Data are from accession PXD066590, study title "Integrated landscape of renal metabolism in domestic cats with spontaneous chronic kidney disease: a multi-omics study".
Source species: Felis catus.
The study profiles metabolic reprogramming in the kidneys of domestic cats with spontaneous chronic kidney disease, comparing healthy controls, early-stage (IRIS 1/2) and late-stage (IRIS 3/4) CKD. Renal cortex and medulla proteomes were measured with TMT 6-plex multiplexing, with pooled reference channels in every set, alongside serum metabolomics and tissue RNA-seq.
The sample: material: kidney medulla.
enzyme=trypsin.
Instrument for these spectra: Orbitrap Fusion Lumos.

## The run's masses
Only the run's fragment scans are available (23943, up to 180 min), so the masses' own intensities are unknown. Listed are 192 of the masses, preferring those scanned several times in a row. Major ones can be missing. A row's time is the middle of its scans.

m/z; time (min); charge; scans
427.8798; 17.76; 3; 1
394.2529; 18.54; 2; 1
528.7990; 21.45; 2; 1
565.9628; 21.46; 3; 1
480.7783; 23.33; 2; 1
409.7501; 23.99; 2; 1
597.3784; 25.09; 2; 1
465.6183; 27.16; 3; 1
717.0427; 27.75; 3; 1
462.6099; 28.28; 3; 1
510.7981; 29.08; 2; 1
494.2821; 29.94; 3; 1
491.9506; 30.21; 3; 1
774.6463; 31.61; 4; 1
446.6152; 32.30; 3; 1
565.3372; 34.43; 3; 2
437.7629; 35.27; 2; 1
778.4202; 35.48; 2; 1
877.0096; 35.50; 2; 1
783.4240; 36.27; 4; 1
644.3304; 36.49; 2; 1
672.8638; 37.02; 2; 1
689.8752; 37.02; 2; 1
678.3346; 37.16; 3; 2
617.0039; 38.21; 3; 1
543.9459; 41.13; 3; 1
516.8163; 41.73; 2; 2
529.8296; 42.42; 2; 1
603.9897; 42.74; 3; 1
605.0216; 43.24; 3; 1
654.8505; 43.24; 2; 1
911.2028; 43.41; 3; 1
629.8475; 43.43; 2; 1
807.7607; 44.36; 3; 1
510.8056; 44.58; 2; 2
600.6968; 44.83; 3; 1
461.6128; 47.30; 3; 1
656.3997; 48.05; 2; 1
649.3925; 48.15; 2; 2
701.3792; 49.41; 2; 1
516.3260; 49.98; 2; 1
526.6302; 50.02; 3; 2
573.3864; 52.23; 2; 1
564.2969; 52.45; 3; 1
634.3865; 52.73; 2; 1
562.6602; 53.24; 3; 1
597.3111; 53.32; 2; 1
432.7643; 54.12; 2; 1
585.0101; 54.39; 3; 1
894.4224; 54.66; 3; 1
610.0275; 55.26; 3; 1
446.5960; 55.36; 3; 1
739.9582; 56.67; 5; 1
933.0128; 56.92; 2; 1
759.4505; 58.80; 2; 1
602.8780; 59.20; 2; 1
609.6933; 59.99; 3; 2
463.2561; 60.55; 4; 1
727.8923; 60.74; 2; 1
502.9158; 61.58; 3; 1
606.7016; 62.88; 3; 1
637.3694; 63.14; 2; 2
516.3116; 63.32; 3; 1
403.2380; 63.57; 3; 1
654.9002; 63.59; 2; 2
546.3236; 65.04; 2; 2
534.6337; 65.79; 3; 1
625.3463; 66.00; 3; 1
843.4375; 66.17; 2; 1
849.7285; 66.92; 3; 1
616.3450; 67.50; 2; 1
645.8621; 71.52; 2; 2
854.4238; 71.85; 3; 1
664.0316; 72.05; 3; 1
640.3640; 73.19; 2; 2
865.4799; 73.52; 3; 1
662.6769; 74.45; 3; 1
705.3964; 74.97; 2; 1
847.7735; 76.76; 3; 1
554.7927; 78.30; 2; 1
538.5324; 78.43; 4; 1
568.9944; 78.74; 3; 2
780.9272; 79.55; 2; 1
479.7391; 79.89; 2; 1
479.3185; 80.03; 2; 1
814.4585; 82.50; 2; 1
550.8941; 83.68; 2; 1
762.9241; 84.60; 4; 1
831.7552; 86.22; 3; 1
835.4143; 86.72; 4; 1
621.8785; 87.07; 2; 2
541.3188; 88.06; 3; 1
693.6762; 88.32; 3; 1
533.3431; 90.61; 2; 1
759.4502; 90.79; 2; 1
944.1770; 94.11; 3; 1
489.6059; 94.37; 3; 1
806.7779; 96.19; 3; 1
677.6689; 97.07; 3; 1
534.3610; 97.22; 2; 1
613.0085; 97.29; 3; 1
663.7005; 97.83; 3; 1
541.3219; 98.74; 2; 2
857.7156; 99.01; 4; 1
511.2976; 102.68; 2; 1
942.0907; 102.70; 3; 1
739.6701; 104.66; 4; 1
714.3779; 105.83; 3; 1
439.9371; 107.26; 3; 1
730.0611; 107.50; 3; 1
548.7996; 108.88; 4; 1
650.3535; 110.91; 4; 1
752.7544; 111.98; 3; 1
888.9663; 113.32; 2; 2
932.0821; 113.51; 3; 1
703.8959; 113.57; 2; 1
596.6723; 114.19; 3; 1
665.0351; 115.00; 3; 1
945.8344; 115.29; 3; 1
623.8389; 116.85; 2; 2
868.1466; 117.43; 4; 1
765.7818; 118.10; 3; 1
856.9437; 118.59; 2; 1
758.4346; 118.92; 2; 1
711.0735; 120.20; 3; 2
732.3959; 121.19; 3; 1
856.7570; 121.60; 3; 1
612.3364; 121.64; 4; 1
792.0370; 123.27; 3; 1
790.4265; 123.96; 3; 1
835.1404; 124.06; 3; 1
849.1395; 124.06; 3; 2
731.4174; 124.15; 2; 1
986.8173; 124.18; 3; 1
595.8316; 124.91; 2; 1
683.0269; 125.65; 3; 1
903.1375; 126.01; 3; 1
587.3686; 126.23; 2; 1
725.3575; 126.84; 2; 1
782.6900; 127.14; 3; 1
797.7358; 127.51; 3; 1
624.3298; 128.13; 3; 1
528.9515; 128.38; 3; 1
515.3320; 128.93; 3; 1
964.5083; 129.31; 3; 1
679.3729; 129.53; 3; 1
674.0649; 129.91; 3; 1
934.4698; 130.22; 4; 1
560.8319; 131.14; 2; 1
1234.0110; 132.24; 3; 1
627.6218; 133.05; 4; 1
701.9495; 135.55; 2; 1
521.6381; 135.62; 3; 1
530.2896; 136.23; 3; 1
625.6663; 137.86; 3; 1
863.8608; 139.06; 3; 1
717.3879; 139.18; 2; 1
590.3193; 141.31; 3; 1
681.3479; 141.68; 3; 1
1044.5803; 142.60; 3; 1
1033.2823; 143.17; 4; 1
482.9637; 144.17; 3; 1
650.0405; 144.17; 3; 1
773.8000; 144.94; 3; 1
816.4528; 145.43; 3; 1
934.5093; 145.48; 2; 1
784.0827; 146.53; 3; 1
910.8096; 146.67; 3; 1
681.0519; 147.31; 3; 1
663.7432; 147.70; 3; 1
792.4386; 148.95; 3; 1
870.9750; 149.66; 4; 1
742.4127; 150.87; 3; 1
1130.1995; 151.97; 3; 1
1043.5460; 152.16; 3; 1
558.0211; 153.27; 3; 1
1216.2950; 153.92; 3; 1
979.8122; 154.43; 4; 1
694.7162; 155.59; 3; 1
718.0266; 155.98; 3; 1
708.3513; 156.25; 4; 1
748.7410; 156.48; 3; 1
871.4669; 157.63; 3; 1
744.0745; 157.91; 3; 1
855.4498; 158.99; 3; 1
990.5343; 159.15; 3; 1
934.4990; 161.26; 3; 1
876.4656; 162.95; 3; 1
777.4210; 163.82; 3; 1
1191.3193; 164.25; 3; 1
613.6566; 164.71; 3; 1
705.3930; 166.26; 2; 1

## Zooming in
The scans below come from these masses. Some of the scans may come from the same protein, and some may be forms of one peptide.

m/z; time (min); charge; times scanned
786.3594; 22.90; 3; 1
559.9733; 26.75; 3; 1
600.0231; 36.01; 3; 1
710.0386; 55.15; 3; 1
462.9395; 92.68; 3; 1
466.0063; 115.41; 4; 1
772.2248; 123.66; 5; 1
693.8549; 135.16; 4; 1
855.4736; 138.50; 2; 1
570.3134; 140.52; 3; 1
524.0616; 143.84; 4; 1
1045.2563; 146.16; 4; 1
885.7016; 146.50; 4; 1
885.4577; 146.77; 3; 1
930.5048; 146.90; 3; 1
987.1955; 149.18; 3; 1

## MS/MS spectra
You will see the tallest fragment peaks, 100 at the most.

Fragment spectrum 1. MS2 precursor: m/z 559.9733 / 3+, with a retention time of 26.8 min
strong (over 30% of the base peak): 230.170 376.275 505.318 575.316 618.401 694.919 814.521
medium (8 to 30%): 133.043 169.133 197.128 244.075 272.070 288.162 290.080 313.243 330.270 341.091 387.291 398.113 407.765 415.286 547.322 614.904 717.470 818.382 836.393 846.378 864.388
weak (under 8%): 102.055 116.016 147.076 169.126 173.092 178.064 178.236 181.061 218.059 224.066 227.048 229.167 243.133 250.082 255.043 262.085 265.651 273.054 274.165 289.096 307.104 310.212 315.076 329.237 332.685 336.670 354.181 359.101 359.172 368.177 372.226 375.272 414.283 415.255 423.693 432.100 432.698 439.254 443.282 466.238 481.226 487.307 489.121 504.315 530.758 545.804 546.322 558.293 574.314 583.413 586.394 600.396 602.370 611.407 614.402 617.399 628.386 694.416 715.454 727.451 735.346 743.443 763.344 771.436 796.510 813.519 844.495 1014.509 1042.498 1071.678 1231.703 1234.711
Peaks accounted for:
- y1, 376.275
- y2, 505.318
- y3, 618.401
- y4, 717.470
- y5, 814.521
- y5++, 407.765
- y6++, 586.394
- y7++, 614.904
- y8++, 694.919
- b2, 290.080
- b5, 864.388
- b5++, 432.698
- b6++, 481.226
- b7++, 530.758
- y2-H2O, 487.307
- y3-H2O, 600.396
- y5-H2O, 796.510
- b2-H2O, 272.070
- b3-H2O, 432.100
- b4-H2O, 489.121
- b5-H2O, 846.378
- b5-H2O++, 423.693
- b7-H2O, 1042.498
- a1, 102.055
- a2, 262.085
- a5, 836.393
- internal PV-CO, 169.133
- internal PV, 197.128
- internal C[Carbamidomethyl]G, 218.059
- internal LE, 243.133
- internal PVL, 310.212
- internal GK[TMT6plex]-CO, 387.291
- internal GK[TMT6plex], 415.286
- internal PVLE, 439.254
- internal C[Carbamidomethyl]GK[TMT6plex], 575.316
- internal GK[TMT6plex]PV, 611.407
- internal C[Carbamidomethyl]C[Carbamidomethyl]GK[TMT6plex], 735.346
- Imm-C(cam), 133.043
- whole tag, 230.170
Possible sequences:
* EC[Carbamidomethyl]C[Carbamidomethyl]GK[TMT6plex]PVLEK[TMT6plex] [high, 99%]
Protein: Albumin (ALB, P49064)

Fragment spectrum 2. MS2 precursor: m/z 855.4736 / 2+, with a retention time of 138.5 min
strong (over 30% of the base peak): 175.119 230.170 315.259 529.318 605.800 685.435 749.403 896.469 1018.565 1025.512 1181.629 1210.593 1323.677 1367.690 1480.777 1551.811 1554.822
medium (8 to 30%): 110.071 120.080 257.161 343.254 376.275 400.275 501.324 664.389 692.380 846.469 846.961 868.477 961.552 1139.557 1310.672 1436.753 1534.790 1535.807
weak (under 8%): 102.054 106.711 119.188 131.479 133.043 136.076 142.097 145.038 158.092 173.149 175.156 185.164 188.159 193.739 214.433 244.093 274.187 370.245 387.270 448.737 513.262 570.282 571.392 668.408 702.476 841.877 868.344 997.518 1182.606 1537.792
Peaks accounted for:
- y1, 175.119
- y2, 274.187
- y3, 387.270
- y5, 571.392
- y6, 685.435
- y8, 961.552
- y9, 1018.565
- y10, 1181.629
- y11, 1310.672
- y12, 1367.690
- b1, 343.254
- b2, 400.275
- b3, 529.318
- b4, 692.380
- b5, 749.403
- b6, 896.469
- b7, 1025.512
- b8, 1139.557
- b9, 1210.593
- b10, 1323.677
- b11, 1436.753
- y1-NH3, 158.092
- y2-NH3, 257.161
- y3-NH3, 370.245
- y6-NH3, 668.408
- a1, 315.259
- a3, 501.324
- a4, 664.389
- a6, 868.477
- a7, 997.518
- precursor-H2O++, 846.469
- precursor-NH3++, 846.961
- internal Q[Deamidated]N, 244.093
- Imm-E, 102.054
- Imm-F, 120.080
- Imm-Y, 136.076
- whole tag, 230.170
Possible sequences:
* [TMT6plex]-LGEYGFQ[Deamidated]NALLVR [medium, 65%]
* [TMT6plex]-LGEYGFQ[Deamidated]NALIVR [very low, 35%]
Mass alone cannot separate the I and L versions.
Protein: Albumin (ALB, P49064)

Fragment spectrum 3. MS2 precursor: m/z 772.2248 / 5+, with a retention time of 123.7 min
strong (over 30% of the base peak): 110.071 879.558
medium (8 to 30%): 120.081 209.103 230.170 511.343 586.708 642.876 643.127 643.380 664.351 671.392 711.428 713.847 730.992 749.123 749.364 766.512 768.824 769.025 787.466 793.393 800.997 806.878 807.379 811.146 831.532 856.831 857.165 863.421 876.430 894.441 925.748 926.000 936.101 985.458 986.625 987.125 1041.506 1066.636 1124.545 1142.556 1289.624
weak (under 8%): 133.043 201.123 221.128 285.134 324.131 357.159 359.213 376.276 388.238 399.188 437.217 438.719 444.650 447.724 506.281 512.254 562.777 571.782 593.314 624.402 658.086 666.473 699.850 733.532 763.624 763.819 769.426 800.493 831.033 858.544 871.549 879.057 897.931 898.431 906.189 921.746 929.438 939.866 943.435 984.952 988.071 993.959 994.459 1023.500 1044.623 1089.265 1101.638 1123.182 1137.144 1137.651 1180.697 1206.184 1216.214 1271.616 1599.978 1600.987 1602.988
Peaks accounted for:
- y1, 376.276
- y2, 733.532
- y5++, 666.473
- y5+++, 444.650
- y6++, 730.992
- y7++, 766.512
- y7+++, 511.343
- y8++, 831.033
- y9++, 879.558
- y9+++, 586.708
- y10++, 936.101
- y10+++, 624.402
- y11++, 986.625
- y11+++, 658.086
- y12++, 1066.636
- y12+++, 711.428
- y13++, 1123.182
- y13+++, 749.123
- y14++, 1180.697
- y14+++, 787.466
- y15++, 1216.214
- y15+++, 811.146
- y16+++, 856.831
- b1, 359.213
- b2, 506.281
- b3, 593.314
- b4, 664.351
- b5, 793.393
- b6, 894.441
- b7, 1041.506
- b8, 1142.556
- b9, 1289.624
- b10++, 713.847
- b11++, 749.364
- b12++, 806.878
- b13++, 863.421
- b14++, 943.435
- b15++, 993.959
- b6-H2O, 876.430
- b7-H2O, 1023.500
- b8-H2O, 1124.545
- b9-H2O, 1271.616
- b15-H2O++, 984.952
- precursor-NH3^5, 768.824
- internal HA, 209.103
- internal FH, 285.134
- internal HAD, 324.131
- internal HADL, 437.217
- Imm-H, 110.071
- Imm-F, 120.081
- Imm-C(cam), 133.043
- whole tag, 230.170
- precursor-NH3^5 isotope, 769.025
- b12++ isotope, 807.379
- y16+++ isotope, 857.165
- b15-H2O++ isotope, 985.458
- y11++ isotope, 987.125
- b15++ isotope, 994.459
Possible sequences:
* [TMT6plex]-EFSAETFTFHADLC[Carbamidomethyl]TLPEAEK[TMT6plex]QIK[TMT6plex]K[TMT6plex] [high, 99%]
Protein: Albumin (ALB, P49064)

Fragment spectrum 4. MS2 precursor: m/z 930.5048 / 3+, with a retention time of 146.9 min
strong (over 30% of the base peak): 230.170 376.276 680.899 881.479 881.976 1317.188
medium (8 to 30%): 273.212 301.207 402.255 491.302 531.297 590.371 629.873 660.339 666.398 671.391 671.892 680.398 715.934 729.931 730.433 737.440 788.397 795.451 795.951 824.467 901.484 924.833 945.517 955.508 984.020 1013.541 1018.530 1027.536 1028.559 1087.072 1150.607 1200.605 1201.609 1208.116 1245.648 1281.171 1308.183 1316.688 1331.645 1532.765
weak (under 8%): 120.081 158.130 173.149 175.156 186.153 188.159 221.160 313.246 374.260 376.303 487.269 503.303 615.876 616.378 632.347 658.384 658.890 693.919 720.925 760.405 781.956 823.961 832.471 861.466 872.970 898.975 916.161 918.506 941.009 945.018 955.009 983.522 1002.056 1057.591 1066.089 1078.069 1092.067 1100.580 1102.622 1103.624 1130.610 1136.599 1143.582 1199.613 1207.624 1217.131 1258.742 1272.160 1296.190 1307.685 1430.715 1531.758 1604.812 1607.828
Peaks accounted for:
- y1, 376.276
- y2, 491.302
- y3, 590.371
- y4, 737.440
- y5, 824.467
- y7, 1028.559
- y8, 1143.582
- y9, 1200.605
- y10, 1331.645
- y11, 1430.715
- y12, 1531.758
- y13++, 945.018
- b1, 301.207
- b2, 402.255
- b3, 531.297
- b4, 660.339
- b5, 788.397
- b6, 901.484
- b7, 1258.742
- b7++, 629.873
- b8++, 680.398
- b9++, 729.931
- b10++, 795.451
- b11++, 823.961
- b13++, 955.009
- b14++, 983.522
- b16++, 1100.580
- b18++, 1207.624
- b8-H2O++, 671.391
- b9-H2O++, 720.925
- b12-NH3++, 872.970
- b15-NH3++, 1018.530
- b16-NH3++, 1092.067
- a1, 273.212
- a2, 374.260
- a3, 503.303
- a4, 632.347
- a5, 760.405
- precursor-NH3+++, 924.833
- Imm-F, 120.081
- whole tag, 230.170
- b8-H2O++ isotope, 671.892
- b8++ isotope, 680.899
- b9++ isotope, 730.433
- b10++ isotope, 795.951
- y13++ isotope, 945.517
- b14++ isotope, 984.020
- y9 isotope, 1201.609
Possible sequences:
* [TMT6plex]-ATEEQLK[TMT6plex]TVMGDFGSFVDK[TMT6plex] [high, 99%]
Protein: Albumin (ALB, P49064)

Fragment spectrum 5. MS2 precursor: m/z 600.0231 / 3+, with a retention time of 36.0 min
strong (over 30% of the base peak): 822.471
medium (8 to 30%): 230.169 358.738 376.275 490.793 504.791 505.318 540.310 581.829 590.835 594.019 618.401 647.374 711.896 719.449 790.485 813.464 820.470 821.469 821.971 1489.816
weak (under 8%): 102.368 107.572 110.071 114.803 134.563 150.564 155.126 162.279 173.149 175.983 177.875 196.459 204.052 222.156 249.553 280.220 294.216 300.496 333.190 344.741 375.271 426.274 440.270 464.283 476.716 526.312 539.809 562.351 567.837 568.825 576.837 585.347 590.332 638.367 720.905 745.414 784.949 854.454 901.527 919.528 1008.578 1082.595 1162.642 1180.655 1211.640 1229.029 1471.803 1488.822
Peaks accounted for:
- y1, 376.275
- y2, 505.318
- y3, 618.401
- y4, 719.449
- y5, 790.485
- y6, 919.528
- y7, 1082.595
- y8, 1211.640
- b1++, 294.216
- b2++, 358.738
- b3++, 440.270
- b4, 1008.578
- b4++, 504.791
- b5++, 540.310
- b6, 1180.655
- b6++, 590.835
- b7++, 647.374
- b8++, 711.896
- b6-H2O, 1162.642
- b6-H2O++, 581.829
- b7-H2O++, 638.367
- precursor-H2O+++, 594.019
- whole tag, 230.169
Possible sequences:
* [TMT6plex]-K[TMT6plex]EYEATLEK[TMT6plex] [high, 99%]
Protein: Albumin (ALB, P49064)

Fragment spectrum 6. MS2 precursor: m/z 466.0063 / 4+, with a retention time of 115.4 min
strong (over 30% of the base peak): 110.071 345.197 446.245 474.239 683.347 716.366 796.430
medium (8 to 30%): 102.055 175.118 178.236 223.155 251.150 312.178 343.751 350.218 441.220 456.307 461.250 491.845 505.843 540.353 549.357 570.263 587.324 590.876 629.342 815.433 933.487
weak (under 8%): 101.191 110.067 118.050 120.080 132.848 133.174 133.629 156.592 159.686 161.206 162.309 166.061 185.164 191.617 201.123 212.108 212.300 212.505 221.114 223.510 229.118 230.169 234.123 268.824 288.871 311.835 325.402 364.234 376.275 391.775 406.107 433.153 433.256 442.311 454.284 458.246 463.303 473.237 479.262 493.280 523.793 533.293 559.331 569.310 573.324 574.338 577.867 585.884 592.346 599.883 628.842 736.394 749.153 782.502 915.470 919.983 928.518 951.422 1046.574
Peaks accounted for:
- y1, 175.118
- y2, 312.178
- y2++, 156.592
- y3, 441.220
- y3++, 221.114
- y4, 570.263
- y5, 683.347
- y6, 796.430
- y7, 933.487
- y7+++, 311.835
- y8, 1046.574
- y8++, 523.793
- y9++, 573.324
- b1, 345.197
- b2, 474.239
- b3, 587.324
- b4, 716.366
- b5, 815.433
- b6, 928.518
- b7++, 533.293
- y3-H2O++, 212.108
- y7-H2O, 915.470
- y7-H2O++, 458.246
- y10-H2O++, 628.842
- b3-H2O, 569.310
- a2, 446.245
- a3, 559.331
- internal EV-CO, 201.123
- internal IH-CO, 223.155
- internal EV, 229.118
- internal IH, 251.150
- internal VIH, 350.218
- internal IHL, 364.234
- internal VIHL, 463.303
- internal EVIH, 479.262
- internal HLIE, 493.280
- Imm-E, 102.055
- Imm-H, 110.071
- whole tag, 230.169
- y10-H2O++ isotope, 629.342
Possible sequences:
* [TMT6plex]-DELEVIHLIEEHR [high, 99%]
Protein: TROVE domain-containing protein (RO60, A0ABI7Y3N1)

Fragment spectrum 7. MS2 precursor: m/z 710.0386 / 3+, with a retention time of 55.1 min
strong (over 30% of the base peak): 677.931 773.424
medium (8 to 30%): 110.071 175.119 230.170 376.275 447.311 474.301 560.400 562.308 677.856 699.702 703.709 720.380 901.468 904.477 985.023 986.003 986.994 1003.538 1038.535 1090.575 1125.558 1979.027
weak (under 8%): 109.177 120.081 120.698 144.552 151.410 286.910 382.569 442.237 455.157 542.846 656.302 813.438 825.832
Peaks accounted for:
- y1, 175.119
- y8, 901.468
- y9, 1038.535
- y10, 1125.558
- b6, 773.424
- b7, 904.477
- b8, 1003.538
- b9, 1090.575
- y8-H2O++, 442.237
- Imm-H, 110.071
- whole tag, 230.170
Possible sequences:
* [TMT6plex]-SSQIGAMVSHQSSVIPDR [fairly high, 90%]
Protein: pyridoxal 5'-phosphate synthase (PNPO, A0ABI8AJ43)

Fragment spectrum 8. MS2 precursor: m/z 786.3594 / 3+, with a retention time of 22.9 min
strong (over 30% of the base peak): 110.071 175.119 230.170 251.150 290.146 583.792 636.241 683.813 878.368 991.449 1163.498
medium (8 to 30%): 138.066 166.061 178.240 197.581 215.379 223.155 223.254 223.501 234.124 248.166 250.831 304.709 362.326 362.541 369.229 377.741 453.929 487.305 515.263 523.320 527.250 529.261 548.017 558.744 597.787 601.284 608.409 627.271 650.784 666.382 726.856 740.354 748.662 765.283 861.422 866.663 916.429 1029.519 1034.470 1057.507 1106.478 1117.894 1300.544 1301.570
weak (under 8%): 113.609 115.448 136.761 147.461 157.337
Peaks accounted for:
- y1, 175.119
- y2, 290.146
- y5, 636.241
- y6, 765.283
- y7, 878.368
- y8, 991.449
- y9, 1106.478
- y10, 1163.498
- y11++, 650.784
- y16+++, 748.662
- b2, 251.150
- b3, 608.409
- b3++, 304.709
- b4++, 369.229
- b6, 1057.507
- b6++, 529.261
- b7++, 597.787
- b9++, 683.813
- b10++, 740.354
- b12++, 861.422
- b15++, 1034.470
- a2, 223.155
- a6, 1029.519
- internal K[TMT6plex]E, 487.305
- Imm-H, 110.071
- whole tag, 230.170
Possible sequences:
* IHK[TMT6plex]EC[Carbamidomethyl]C[Carbamidomethyl]HGDLLEC[Carbamidomethyl]ADDR [high, 99%]
Protein: Albumin (ALB, P49064)

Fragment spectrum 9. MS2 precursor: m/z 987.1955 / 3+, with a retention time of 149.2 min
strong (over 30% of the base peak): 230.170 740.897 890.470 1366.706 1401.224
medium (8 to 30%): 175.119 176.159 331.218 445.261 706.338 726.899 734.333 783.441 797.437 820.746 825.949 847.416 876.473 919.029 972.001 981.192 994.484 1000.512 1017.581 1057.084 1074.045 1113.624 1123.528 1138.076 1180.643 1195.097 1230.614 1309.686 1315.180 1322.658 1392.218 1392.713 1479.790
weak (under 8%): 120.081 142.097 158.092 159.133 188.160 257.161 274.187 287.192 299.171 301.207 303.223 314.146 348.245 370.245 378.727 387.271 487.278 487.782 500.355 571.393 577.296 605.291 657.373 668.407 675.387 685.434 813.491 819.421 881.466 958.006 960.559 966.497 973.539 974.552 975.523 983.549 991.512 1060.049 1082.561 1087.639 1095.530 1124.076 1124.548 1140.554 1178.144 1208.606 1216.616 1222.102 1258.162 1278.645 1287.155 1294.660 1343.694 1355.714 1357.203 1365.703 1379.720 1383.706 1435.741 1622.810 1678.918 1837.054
Peaks accounted for:
- y1, 175.119
- y2, 274.187
- y3, 387.271
- y4, 500.355
- y5, 571.393
- y6, 685.434
- y7, 813.491
- y8, 960.559
- y9, 1017.581
- y10, 1180.643
- y11, 1309.686
- y12, 1366.706
- y13, 1479.790
- y14, 1837.054
- y14++, 919.029
- y15++, 983.549
- y16++, 1057.084
- y17++, 1113.624
- y18++, 1178.144
- y19++, 1258.162
- y20++, 1315.180
- b1, 331.218
- b2, 445.261
- b3, 605.291
- b4, 734.333
- b5, 847.416
- b6, 994.484
- b7, 1123.528
- b8++, 740.897
- b9++, 797.437
- b10++, 825.949
- b11++, 890.470
- b12++, 972.001
- b13++, 1000.512
- b14++, 1074.045
- b15++, 1138.076
- b16++, 1195.097
- b17++, 1230.614
- b18++, 1287.155
- b19++, 1343.694
- y1-NH3, 158.092
- y2-NH3, 257.161
- y3-NH3, 370.245
- y6-NH3, 668.407
- y15-H2O++, 974.552
- b11-H2O++, 881.466
- b13-H2O++, 991.512
- b17-NH3++, 1222.102
- b18-NH3++, 1278.645
- a1, 303.223
- a3, 577.296
- a4, 706.338
- a5, 819.421
- a7, 1095.530
- precursor-H2O+++, 981.192
- internal NAL, 299.171
- internal QNA, 314.146
- Imm-F, 120.081
- whole tag, 230.170
Possible sequences:
* [TMT6plex]-TNC[Carbamidomethyl]ELFEK[TMT6plex]LGEYGFQNALLVR [high, 99%]
Protein: Albumin (ALB, P49064)

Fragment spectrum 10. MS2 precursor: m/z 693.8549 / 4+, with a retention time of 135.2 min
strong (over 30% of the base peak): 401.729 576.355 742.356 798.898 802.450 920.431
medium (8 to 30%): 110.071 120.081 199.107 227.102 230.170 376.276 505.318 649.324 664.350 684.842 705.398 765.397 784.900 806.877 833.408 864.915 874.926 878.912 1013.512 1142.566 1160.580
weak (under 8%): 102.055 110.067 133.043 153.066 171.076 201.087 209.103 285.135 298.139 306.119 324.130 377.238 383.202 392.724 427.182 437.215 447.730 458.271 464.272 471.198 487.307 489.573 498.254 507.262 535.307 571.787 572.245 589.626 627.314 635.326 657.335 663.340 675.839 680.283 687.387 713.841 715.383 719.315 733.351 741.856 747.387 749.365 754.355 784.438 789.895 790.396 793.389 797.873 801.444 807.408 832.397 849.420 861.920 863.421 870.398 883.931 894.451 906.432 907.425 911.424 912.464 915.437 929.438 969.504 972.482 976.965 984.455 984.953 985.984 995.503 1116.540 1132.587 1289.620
Peaks accounted for:
- y1, 376.276
- y2, 505.318
- y3, 576.355
- y4, 705.398
- y5, 802.450
- y5++, 401.729
- y6++, 458.271
- b1, 377.238
- b2, 464.272
- b3, 535.307
- b4, 664.350
- b5, 765.397
- b6, 912.464
- b7, 1013.512
- b8, 1160.580
- b9++, 649.324
- b10++, 684.842
- b11++, 742.356
- b12++, 798.898
- b13++, 878.912
- b14++, 929.438
- b15++, 985.984
- y2-H2O, 487.307
- y4-H2O, 687.387
- y5-H2O, 784.438
- y5-H2O++, 392.724
- b5-H2O, 747.387
- b6-H2O, 894.451
- b7-H2O, 995.503
- b8-H2O, 1142.566
- b10-H2O++, 675.839
- b11-H2O++, 733.351
- b12-H2O++, 789.895
- b14-H2O++, 920.431
- b15-H2O++, 976.965
- a8, 1132.587
- internal PE-CO, 199.107
- internal AE, 201.087
- internal HA, 209.103
- internal PE, 227.102
- internal FH, 285.135
- internal PEA, 298.139
- internal HAD, 324.130
- internal PEAE, 427.182
- internal HADL, 437.215
- internal FHAD, 471.198
- Imm-E, 102.055
- Imm-H, 110.071
- Imm-F, 120.081
- Imm-C(cam), 133.043
- whole tag, 230.170
- b12-H2O++ isotope, 790.396
Possible sequences:
* [TMT6plex]-FSAETFTFHADLC[Carbamidomethyl]TLPEAEK[TMT6plex] [high, 99%]
Protein: Albumin (ALB, P49064)

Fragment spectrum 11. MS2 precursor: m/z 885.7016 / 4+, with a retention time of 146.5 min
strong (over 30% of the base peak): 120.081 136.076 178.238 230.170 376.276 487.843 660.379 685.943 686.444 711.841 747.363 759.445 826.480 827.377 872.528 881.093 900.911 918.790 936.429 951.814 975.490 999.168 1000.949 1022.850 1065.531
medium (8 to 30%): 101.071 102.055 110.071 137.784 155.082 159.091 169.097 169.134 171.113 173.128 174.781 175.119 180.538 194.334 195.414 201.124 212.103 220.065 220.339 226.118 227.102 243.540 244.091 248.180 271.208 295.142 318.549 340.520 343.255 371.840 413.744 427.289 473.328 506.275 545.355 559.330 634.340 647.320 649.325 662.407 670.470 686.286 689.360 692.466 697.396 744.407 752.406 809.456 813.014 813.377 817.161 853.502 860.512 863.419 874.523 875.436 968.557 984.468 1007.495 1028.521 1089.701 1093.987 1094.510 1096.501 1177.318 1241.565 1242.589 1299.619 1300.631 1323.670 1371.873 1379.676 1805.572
Peaks accounted for:
- b7++, 647.320
- b8++, 711.841
- b9++, 747.363
- b10++, 827.377
- b11++, 900.911
- b12++, 936.429
- b13++, 1000.949
- b15++, 1093.987
- b17+++, 881.093
- b18+++, 918.790
- b19+++, 951.814
- b20+++, 975.490
- b21+++, 999.168
- b22+++, 1022.850
- Imm-E, 102.055
- Imm-F, 120.081
- whole tag, 230.170
Possible sequences:
* [TMT6plex]-C[Carbamidomethyl]C[Carbamidomethyl]AAEDK[TMT6plex]EAC[Carbamidomethyl]FAEEGPK[TMT6plex]LVAAAQ[Deamidated]AALA [low, 45%]
* [TMT6plex]-C[Carbamidomethyl]C[Carbamidomethyl]AAEDK[TMT6plex]EAC[Carbamidomethyl]FAEEGPK[TMT6plex]LVAAAQAALA at M+1 [low, 40%]
Deamidation and a 13C precursor both add about 1 Da.
Protein: Albumin (ALB, P49064)

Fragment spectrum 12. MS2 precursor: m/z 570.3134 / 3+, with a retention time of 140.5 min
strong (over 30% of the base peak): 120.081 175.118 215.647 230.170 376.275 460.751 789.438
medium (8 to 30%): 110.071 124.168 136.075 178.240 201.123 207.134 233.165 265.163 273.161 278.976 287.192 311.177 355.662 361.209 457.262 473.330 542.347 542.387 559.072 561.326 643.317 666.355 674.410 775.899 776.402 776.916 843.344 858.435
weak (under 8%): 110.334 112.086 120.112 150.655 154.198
Peaks accounted for:
- y1, 175.118
- y3++, 215.647
- y4++, 273.161
- y7++, 460.751
- b1, 361.209
- b3, 561.326
- b4, 674.410
- b5, 789.438
- y3-NH3++, 207.134
- y5-NH3, 643.317
- y11-NH3++, 666.355
- Imm-R-NH3, 112.086
- Imm-F, 120.081
- whole tag, 230.170
Possible sequences:
* [TMT6plex]-MLSLDFLDDVRR [high, 99%]
Protein: Signal peptidase complex catalytic subunit SEC11 (SEC11A, A0ABI7YVE0)

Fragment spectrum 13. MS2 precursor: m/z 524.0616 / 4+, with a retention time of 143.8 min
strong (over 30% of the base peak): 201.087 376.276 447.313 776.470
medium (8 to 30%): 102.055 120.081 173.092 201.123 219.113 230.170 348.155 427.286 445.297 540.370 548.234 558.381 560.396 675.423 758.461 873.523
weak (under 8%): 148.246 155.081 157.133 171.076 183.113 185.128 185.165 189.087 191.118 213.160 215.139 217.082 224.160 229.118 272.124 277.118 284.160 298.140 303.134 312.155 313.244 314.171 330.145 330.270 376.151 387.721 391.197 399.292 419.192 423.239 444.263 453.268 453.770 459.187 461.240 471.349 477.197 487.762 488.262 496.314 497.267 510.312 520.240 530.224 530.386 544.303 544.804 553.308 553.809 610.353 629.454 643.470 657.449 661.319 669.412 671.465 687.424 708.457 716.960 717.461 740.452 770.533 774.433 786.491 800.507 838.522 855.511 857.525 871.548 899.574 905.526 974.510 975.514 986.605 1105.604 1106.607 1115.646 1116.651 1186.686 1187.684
Peaks accounted for:
- y1, 376.276
- y2, 447.313
- y2++, 224.160
- y3, 560.396
- y4, 675.423
- y5, 776.470
- y9++, 716.960
- b2, 201.087
- b3, 348.155
- b4, 419.192
- b5, 548.234
- b6, 661.319
- b8, 1105.604
- b8++, 553.308
- y5-H2O, 758.461
- y6-H2O, 857.525
- b3-H2O, 330.145
- b5-H2O, 530.224
- b8-H2O++, 544.303
- a2, 173.092
- a4, 391.197
- a5, 520.240
- internal LA-CO, 157.133
- internal IS-H2O, 183.113
- internal LA, 185.128
- internal LV-CO, 185.165
- internal TD-CO, 189.087
- internal FA-CO, 191.118
- internal IS, 201.123
- internal LV, 213.160
- internal TD, 217.082
- internal FA, 219.113
- internal DL, 229.118
- internal EF, 277.118
- internal AEI, 314.171
- internal SK[TMT6plex]-H2O, 427.286
- internal SK[TMT6plex], 445.297
- internal FAEI, 461.240
- internal K[TMT6plex]L, 471.349
- internal EFAE, 477.197
- internal ISK[TMT6plex]-H2O, 540.370
- internal ISK[TMT6plex], 558.381
- internal SK[TMT6plex]LV, 657.449
- internal ISK[TMT6plex]L, 671.465
- internal EISK[TMT6plex], 687.424
- Imm-E, 102.055
- Imm-F, 120.081
- whole tag, 230.170
- b8++ isotope, 553.809
- b8 isotope, 1106.607
Possible sequences:
* AEFAEISK[TMT6plex]LVTDLAK[TMT6plex] [high, 99%]
Protein: Albumin (ALB, P49064)

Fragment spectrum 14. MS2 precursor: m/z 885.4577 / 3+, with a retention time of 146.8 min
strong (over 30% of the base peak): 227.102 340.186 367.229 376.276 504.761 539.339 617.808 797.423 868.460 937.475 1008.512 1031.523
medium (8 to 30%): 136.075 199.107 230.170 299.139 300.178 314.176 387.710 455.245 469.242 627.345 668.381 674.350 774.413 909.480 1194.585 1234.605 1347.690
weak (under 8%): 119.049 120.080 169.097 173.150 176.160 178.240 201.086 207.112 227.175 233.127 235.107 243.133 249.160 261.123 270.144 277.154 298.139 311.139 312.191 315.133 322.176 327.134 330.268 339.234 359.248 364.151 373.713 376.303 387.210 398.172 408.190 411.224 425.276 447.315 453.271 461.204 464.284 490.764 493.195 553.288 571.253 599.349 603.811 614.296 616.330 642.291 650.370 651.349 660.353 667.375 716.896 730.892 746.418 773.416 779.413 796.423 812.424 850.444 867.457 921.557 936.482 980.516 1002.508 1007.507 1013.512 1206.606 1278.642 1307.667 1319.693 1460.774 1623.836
Peaks accounted for:
- y1, 376.276
- y2, 539.339
- y3, 668.381
- y4, 797.423
- y5, 868.460
- y6, 1031.523
- y7, 1194.585
- y8, 1307.667
- b1, 367.229
- b2, 464.284
- b3, 627.345
- b3++, 314.176
- b4, 774.413
- b4++, 387.710
- b5, 937.475
- b5++, 469.242
- b6, 1008.512
- b6++, 504.761
- b7++, 553.288
- b8, 1234.605
- b8++, 617.808
- b9, 1347.690
- b9++, 674.350
- b10, 1460.774
- b10++, 730.892
- b11, 1623.836
- b11++, 812.424
- y1-NH3, 359.248
- y3-H2O, 650.370
- y3-NH3, 651.349
- y4-H2O, 779.413
- y5-H2O, 850.444
- y6-H2O, 1013.512
- a1, 339.234
- a3, 599.349
- a4, 746.418
- a5, 909.480
- a6, 980.516
- a8, 1206.606
- a9, 1319.693
- internal AP, 169.097
- internal PE-CO, 199.107
- internal AE, 201.086
- internal YA-CO, 207.112
- internal PE, 227.102
- internal LL, 227.175
- internal PY-CO, 233.127
- internal YA, 235.107
- internal EL, 243.133
- internal LY-CO, 249.160
- internal PY, 261.123
- internal LY, 277.154
- internal APE, 298.139
- internal YY-CO, 299.139
- internal YF, 311.139
- internal PEL-H2O, 322.176
- internal YY, 327.134
- internal PEL, 340.186
- internal YAE, 364.151
- internal YYA, 398.172
- internal PYF, 408.190
- internal APEL, 411.224
- internal PELL, 453.271
- internal YAPE, 461.204
- internal YAEE, 493.195
- internal PYFY, 571.253
- internal PELLY, 616.330
- internal PYFYA, 642.291
- Imm-F, 120.080
- Imm-Y, 136.075
- whole tag, 230.170
Possible sequences:
* [TMT6plex]-HPYFYAPELLYYAEEYK[TMT6plex] [high, 99%]
Protein: Albumin (ALB, P49064)

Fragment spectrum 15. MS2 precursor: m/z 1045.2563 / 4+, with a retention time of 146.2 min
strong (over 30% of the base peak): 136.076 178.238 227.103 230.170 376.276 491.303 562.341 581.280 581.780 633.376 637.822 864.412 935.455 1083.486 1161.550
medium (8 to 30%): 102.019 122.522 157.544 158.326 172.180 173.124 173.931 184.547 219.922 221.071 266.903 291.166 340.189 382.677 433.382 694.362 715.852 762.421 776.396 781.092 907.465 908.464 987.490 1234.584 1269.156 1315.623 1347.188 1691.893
Peaks accounted for:
- y1, 376.276
- y2, 491.303
- y3, 562.341
- y4, 633.376
- y5, 762.421
- b6, 864.412
- b7, 935.455
- b9, 1161.550
- b9++, 581.280
- b10++, 637.822
- b11++, 694.362
- a7, 907.465
- internal PE, 227.103
- internal PEL, 340.189
- Imm-Y, 136.076
- whole tag, 230.170
- b9++ isotope, 581.780
Possible sequences:
* RHPYFYAPELLYYAEEYK[TMT6plex]GVFTEC[Carbamidomethyl]C[Carbamidomethyl]EAADK[TMT6plex] [fairly high, 90%]
Protein: Albumin (ALB, P49064)

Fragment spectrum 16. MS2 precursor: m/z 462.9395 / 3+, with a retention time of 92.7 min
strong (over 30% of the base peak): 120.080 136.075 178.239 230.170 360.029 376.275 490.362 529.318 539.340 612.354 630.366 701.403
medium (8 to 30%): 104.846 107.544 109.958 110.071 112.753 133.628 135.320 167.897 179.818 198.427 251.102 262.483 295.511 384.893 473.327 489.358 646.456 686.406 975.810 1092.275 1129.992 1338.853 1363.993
Peaks accounted for:
- y1, 376.275
- y2, 539.340
- y3, 686.406
- b3, 529.318
- b4, 630.366
- b5, 701.403
- b4-H2O, 612.354
- Imm-F, 120.080
- Imm-Y, 136.075
- whole tag, 230.170
Possible sequences:
* [TMT6plex]-ALDTAFYK[TMT6plex] [high, 99%]
Protein: TROVE domain-containing protein (RO60, A0ABI7Y3N1)

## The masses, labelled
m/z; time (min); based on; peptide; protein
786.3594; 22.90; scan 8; IHK[TMT6plex]EC[Carbamidomethyl]C[Carbamidomethyl]HGDLLEC[Carbamidomethyl]ADDR; ALB
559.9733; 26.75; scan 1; EC[Carbamidomethyl]C[Carbamidomethyl]GK[TMT6plex]PVLEK[TMT6plex]; ALB
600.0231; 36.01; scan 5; [TMT6plex]-K[TMT6plex]EYEATLEK[TMT6plex]; ALB
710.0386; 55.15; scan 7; [TMT6plex]-SSQIGAMVSHQSSVIPDR; PNPO
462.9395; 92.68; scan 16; [TMT6plex]-ALDTAFYK[TMT6plex]; RO60
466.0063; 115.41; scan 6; [TMT6plex]-DELEVIHLIEEHR; RO60
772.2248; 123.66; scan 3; [TMT6plex]-EFSAETFTFHADLC[Carbamidomethyl]TLPEAEK[TMT6plex]QIK[TMT6plex]K[TMT6plex]; ALB
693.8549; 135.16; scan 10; [TMT6plex]-FSAETFTFHADLC[Carbamidomethyl]TLPEAEK[TMT6plex]; ALB
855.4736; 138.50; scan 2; [TMT6plex]-LGEYGFQ[Deamidated]NALLVR (I or L uncertain); ALB
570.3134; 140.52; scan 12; [TMT6plex]-MLSLDFLDDVRR; SEC11A
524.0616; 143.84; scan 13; AEFAEISK[TMT6plex]LVTDLAK[TMT6plex]; ALB
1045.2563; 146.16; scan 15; RHPYFYAPELLYYAEEYK[TMT6plex]GVFTEC[Carbamidomethyl]C[Carbamidomethyl]EAADK[TMT6plex]; ALB
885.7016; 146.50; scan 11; [TMT6plex]-C[Carbamidomethyl]C[Carbamidomethyl]AAEDK[TMT6plex]EAC[Carbamidomethyl]FAEEGPK[TMT6plex]LVAAAQ[Deamidated]AALA (uncertain); ALB
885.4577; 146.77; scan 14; [TMT6plex]-HPYFYAPELLYYAEEYK[TMT6plex]; ALB
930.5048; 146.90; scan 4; [TMT6plex]-ATEEQLK[TMT6plex]TVMGDFGSFVDK[TMT6plex]; ALB
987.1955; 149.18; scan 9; [TMT6plex]-TNC[Carbamidomethyl]ELFEK[TMT6plex]LGEYGFQNALLVR; ALB

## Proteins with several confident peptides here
- Scans 1, 2, 3, 4, 5, 8, 9, 10, 11, 13, 14 and 15: 12 peptides of Albumin (ALB, P49064). These scans cover residues 169-198, 250-281, 301-310, 375-383, 414-434, 525-549 and 563-608 of its 608 residues.
- Scans 6 and 16: 2 peptides of TROVE domain-containing protein (RO60, A0ABI7Y3N1). These scans cover residues 249-261 and 361-368 of its 547 residues.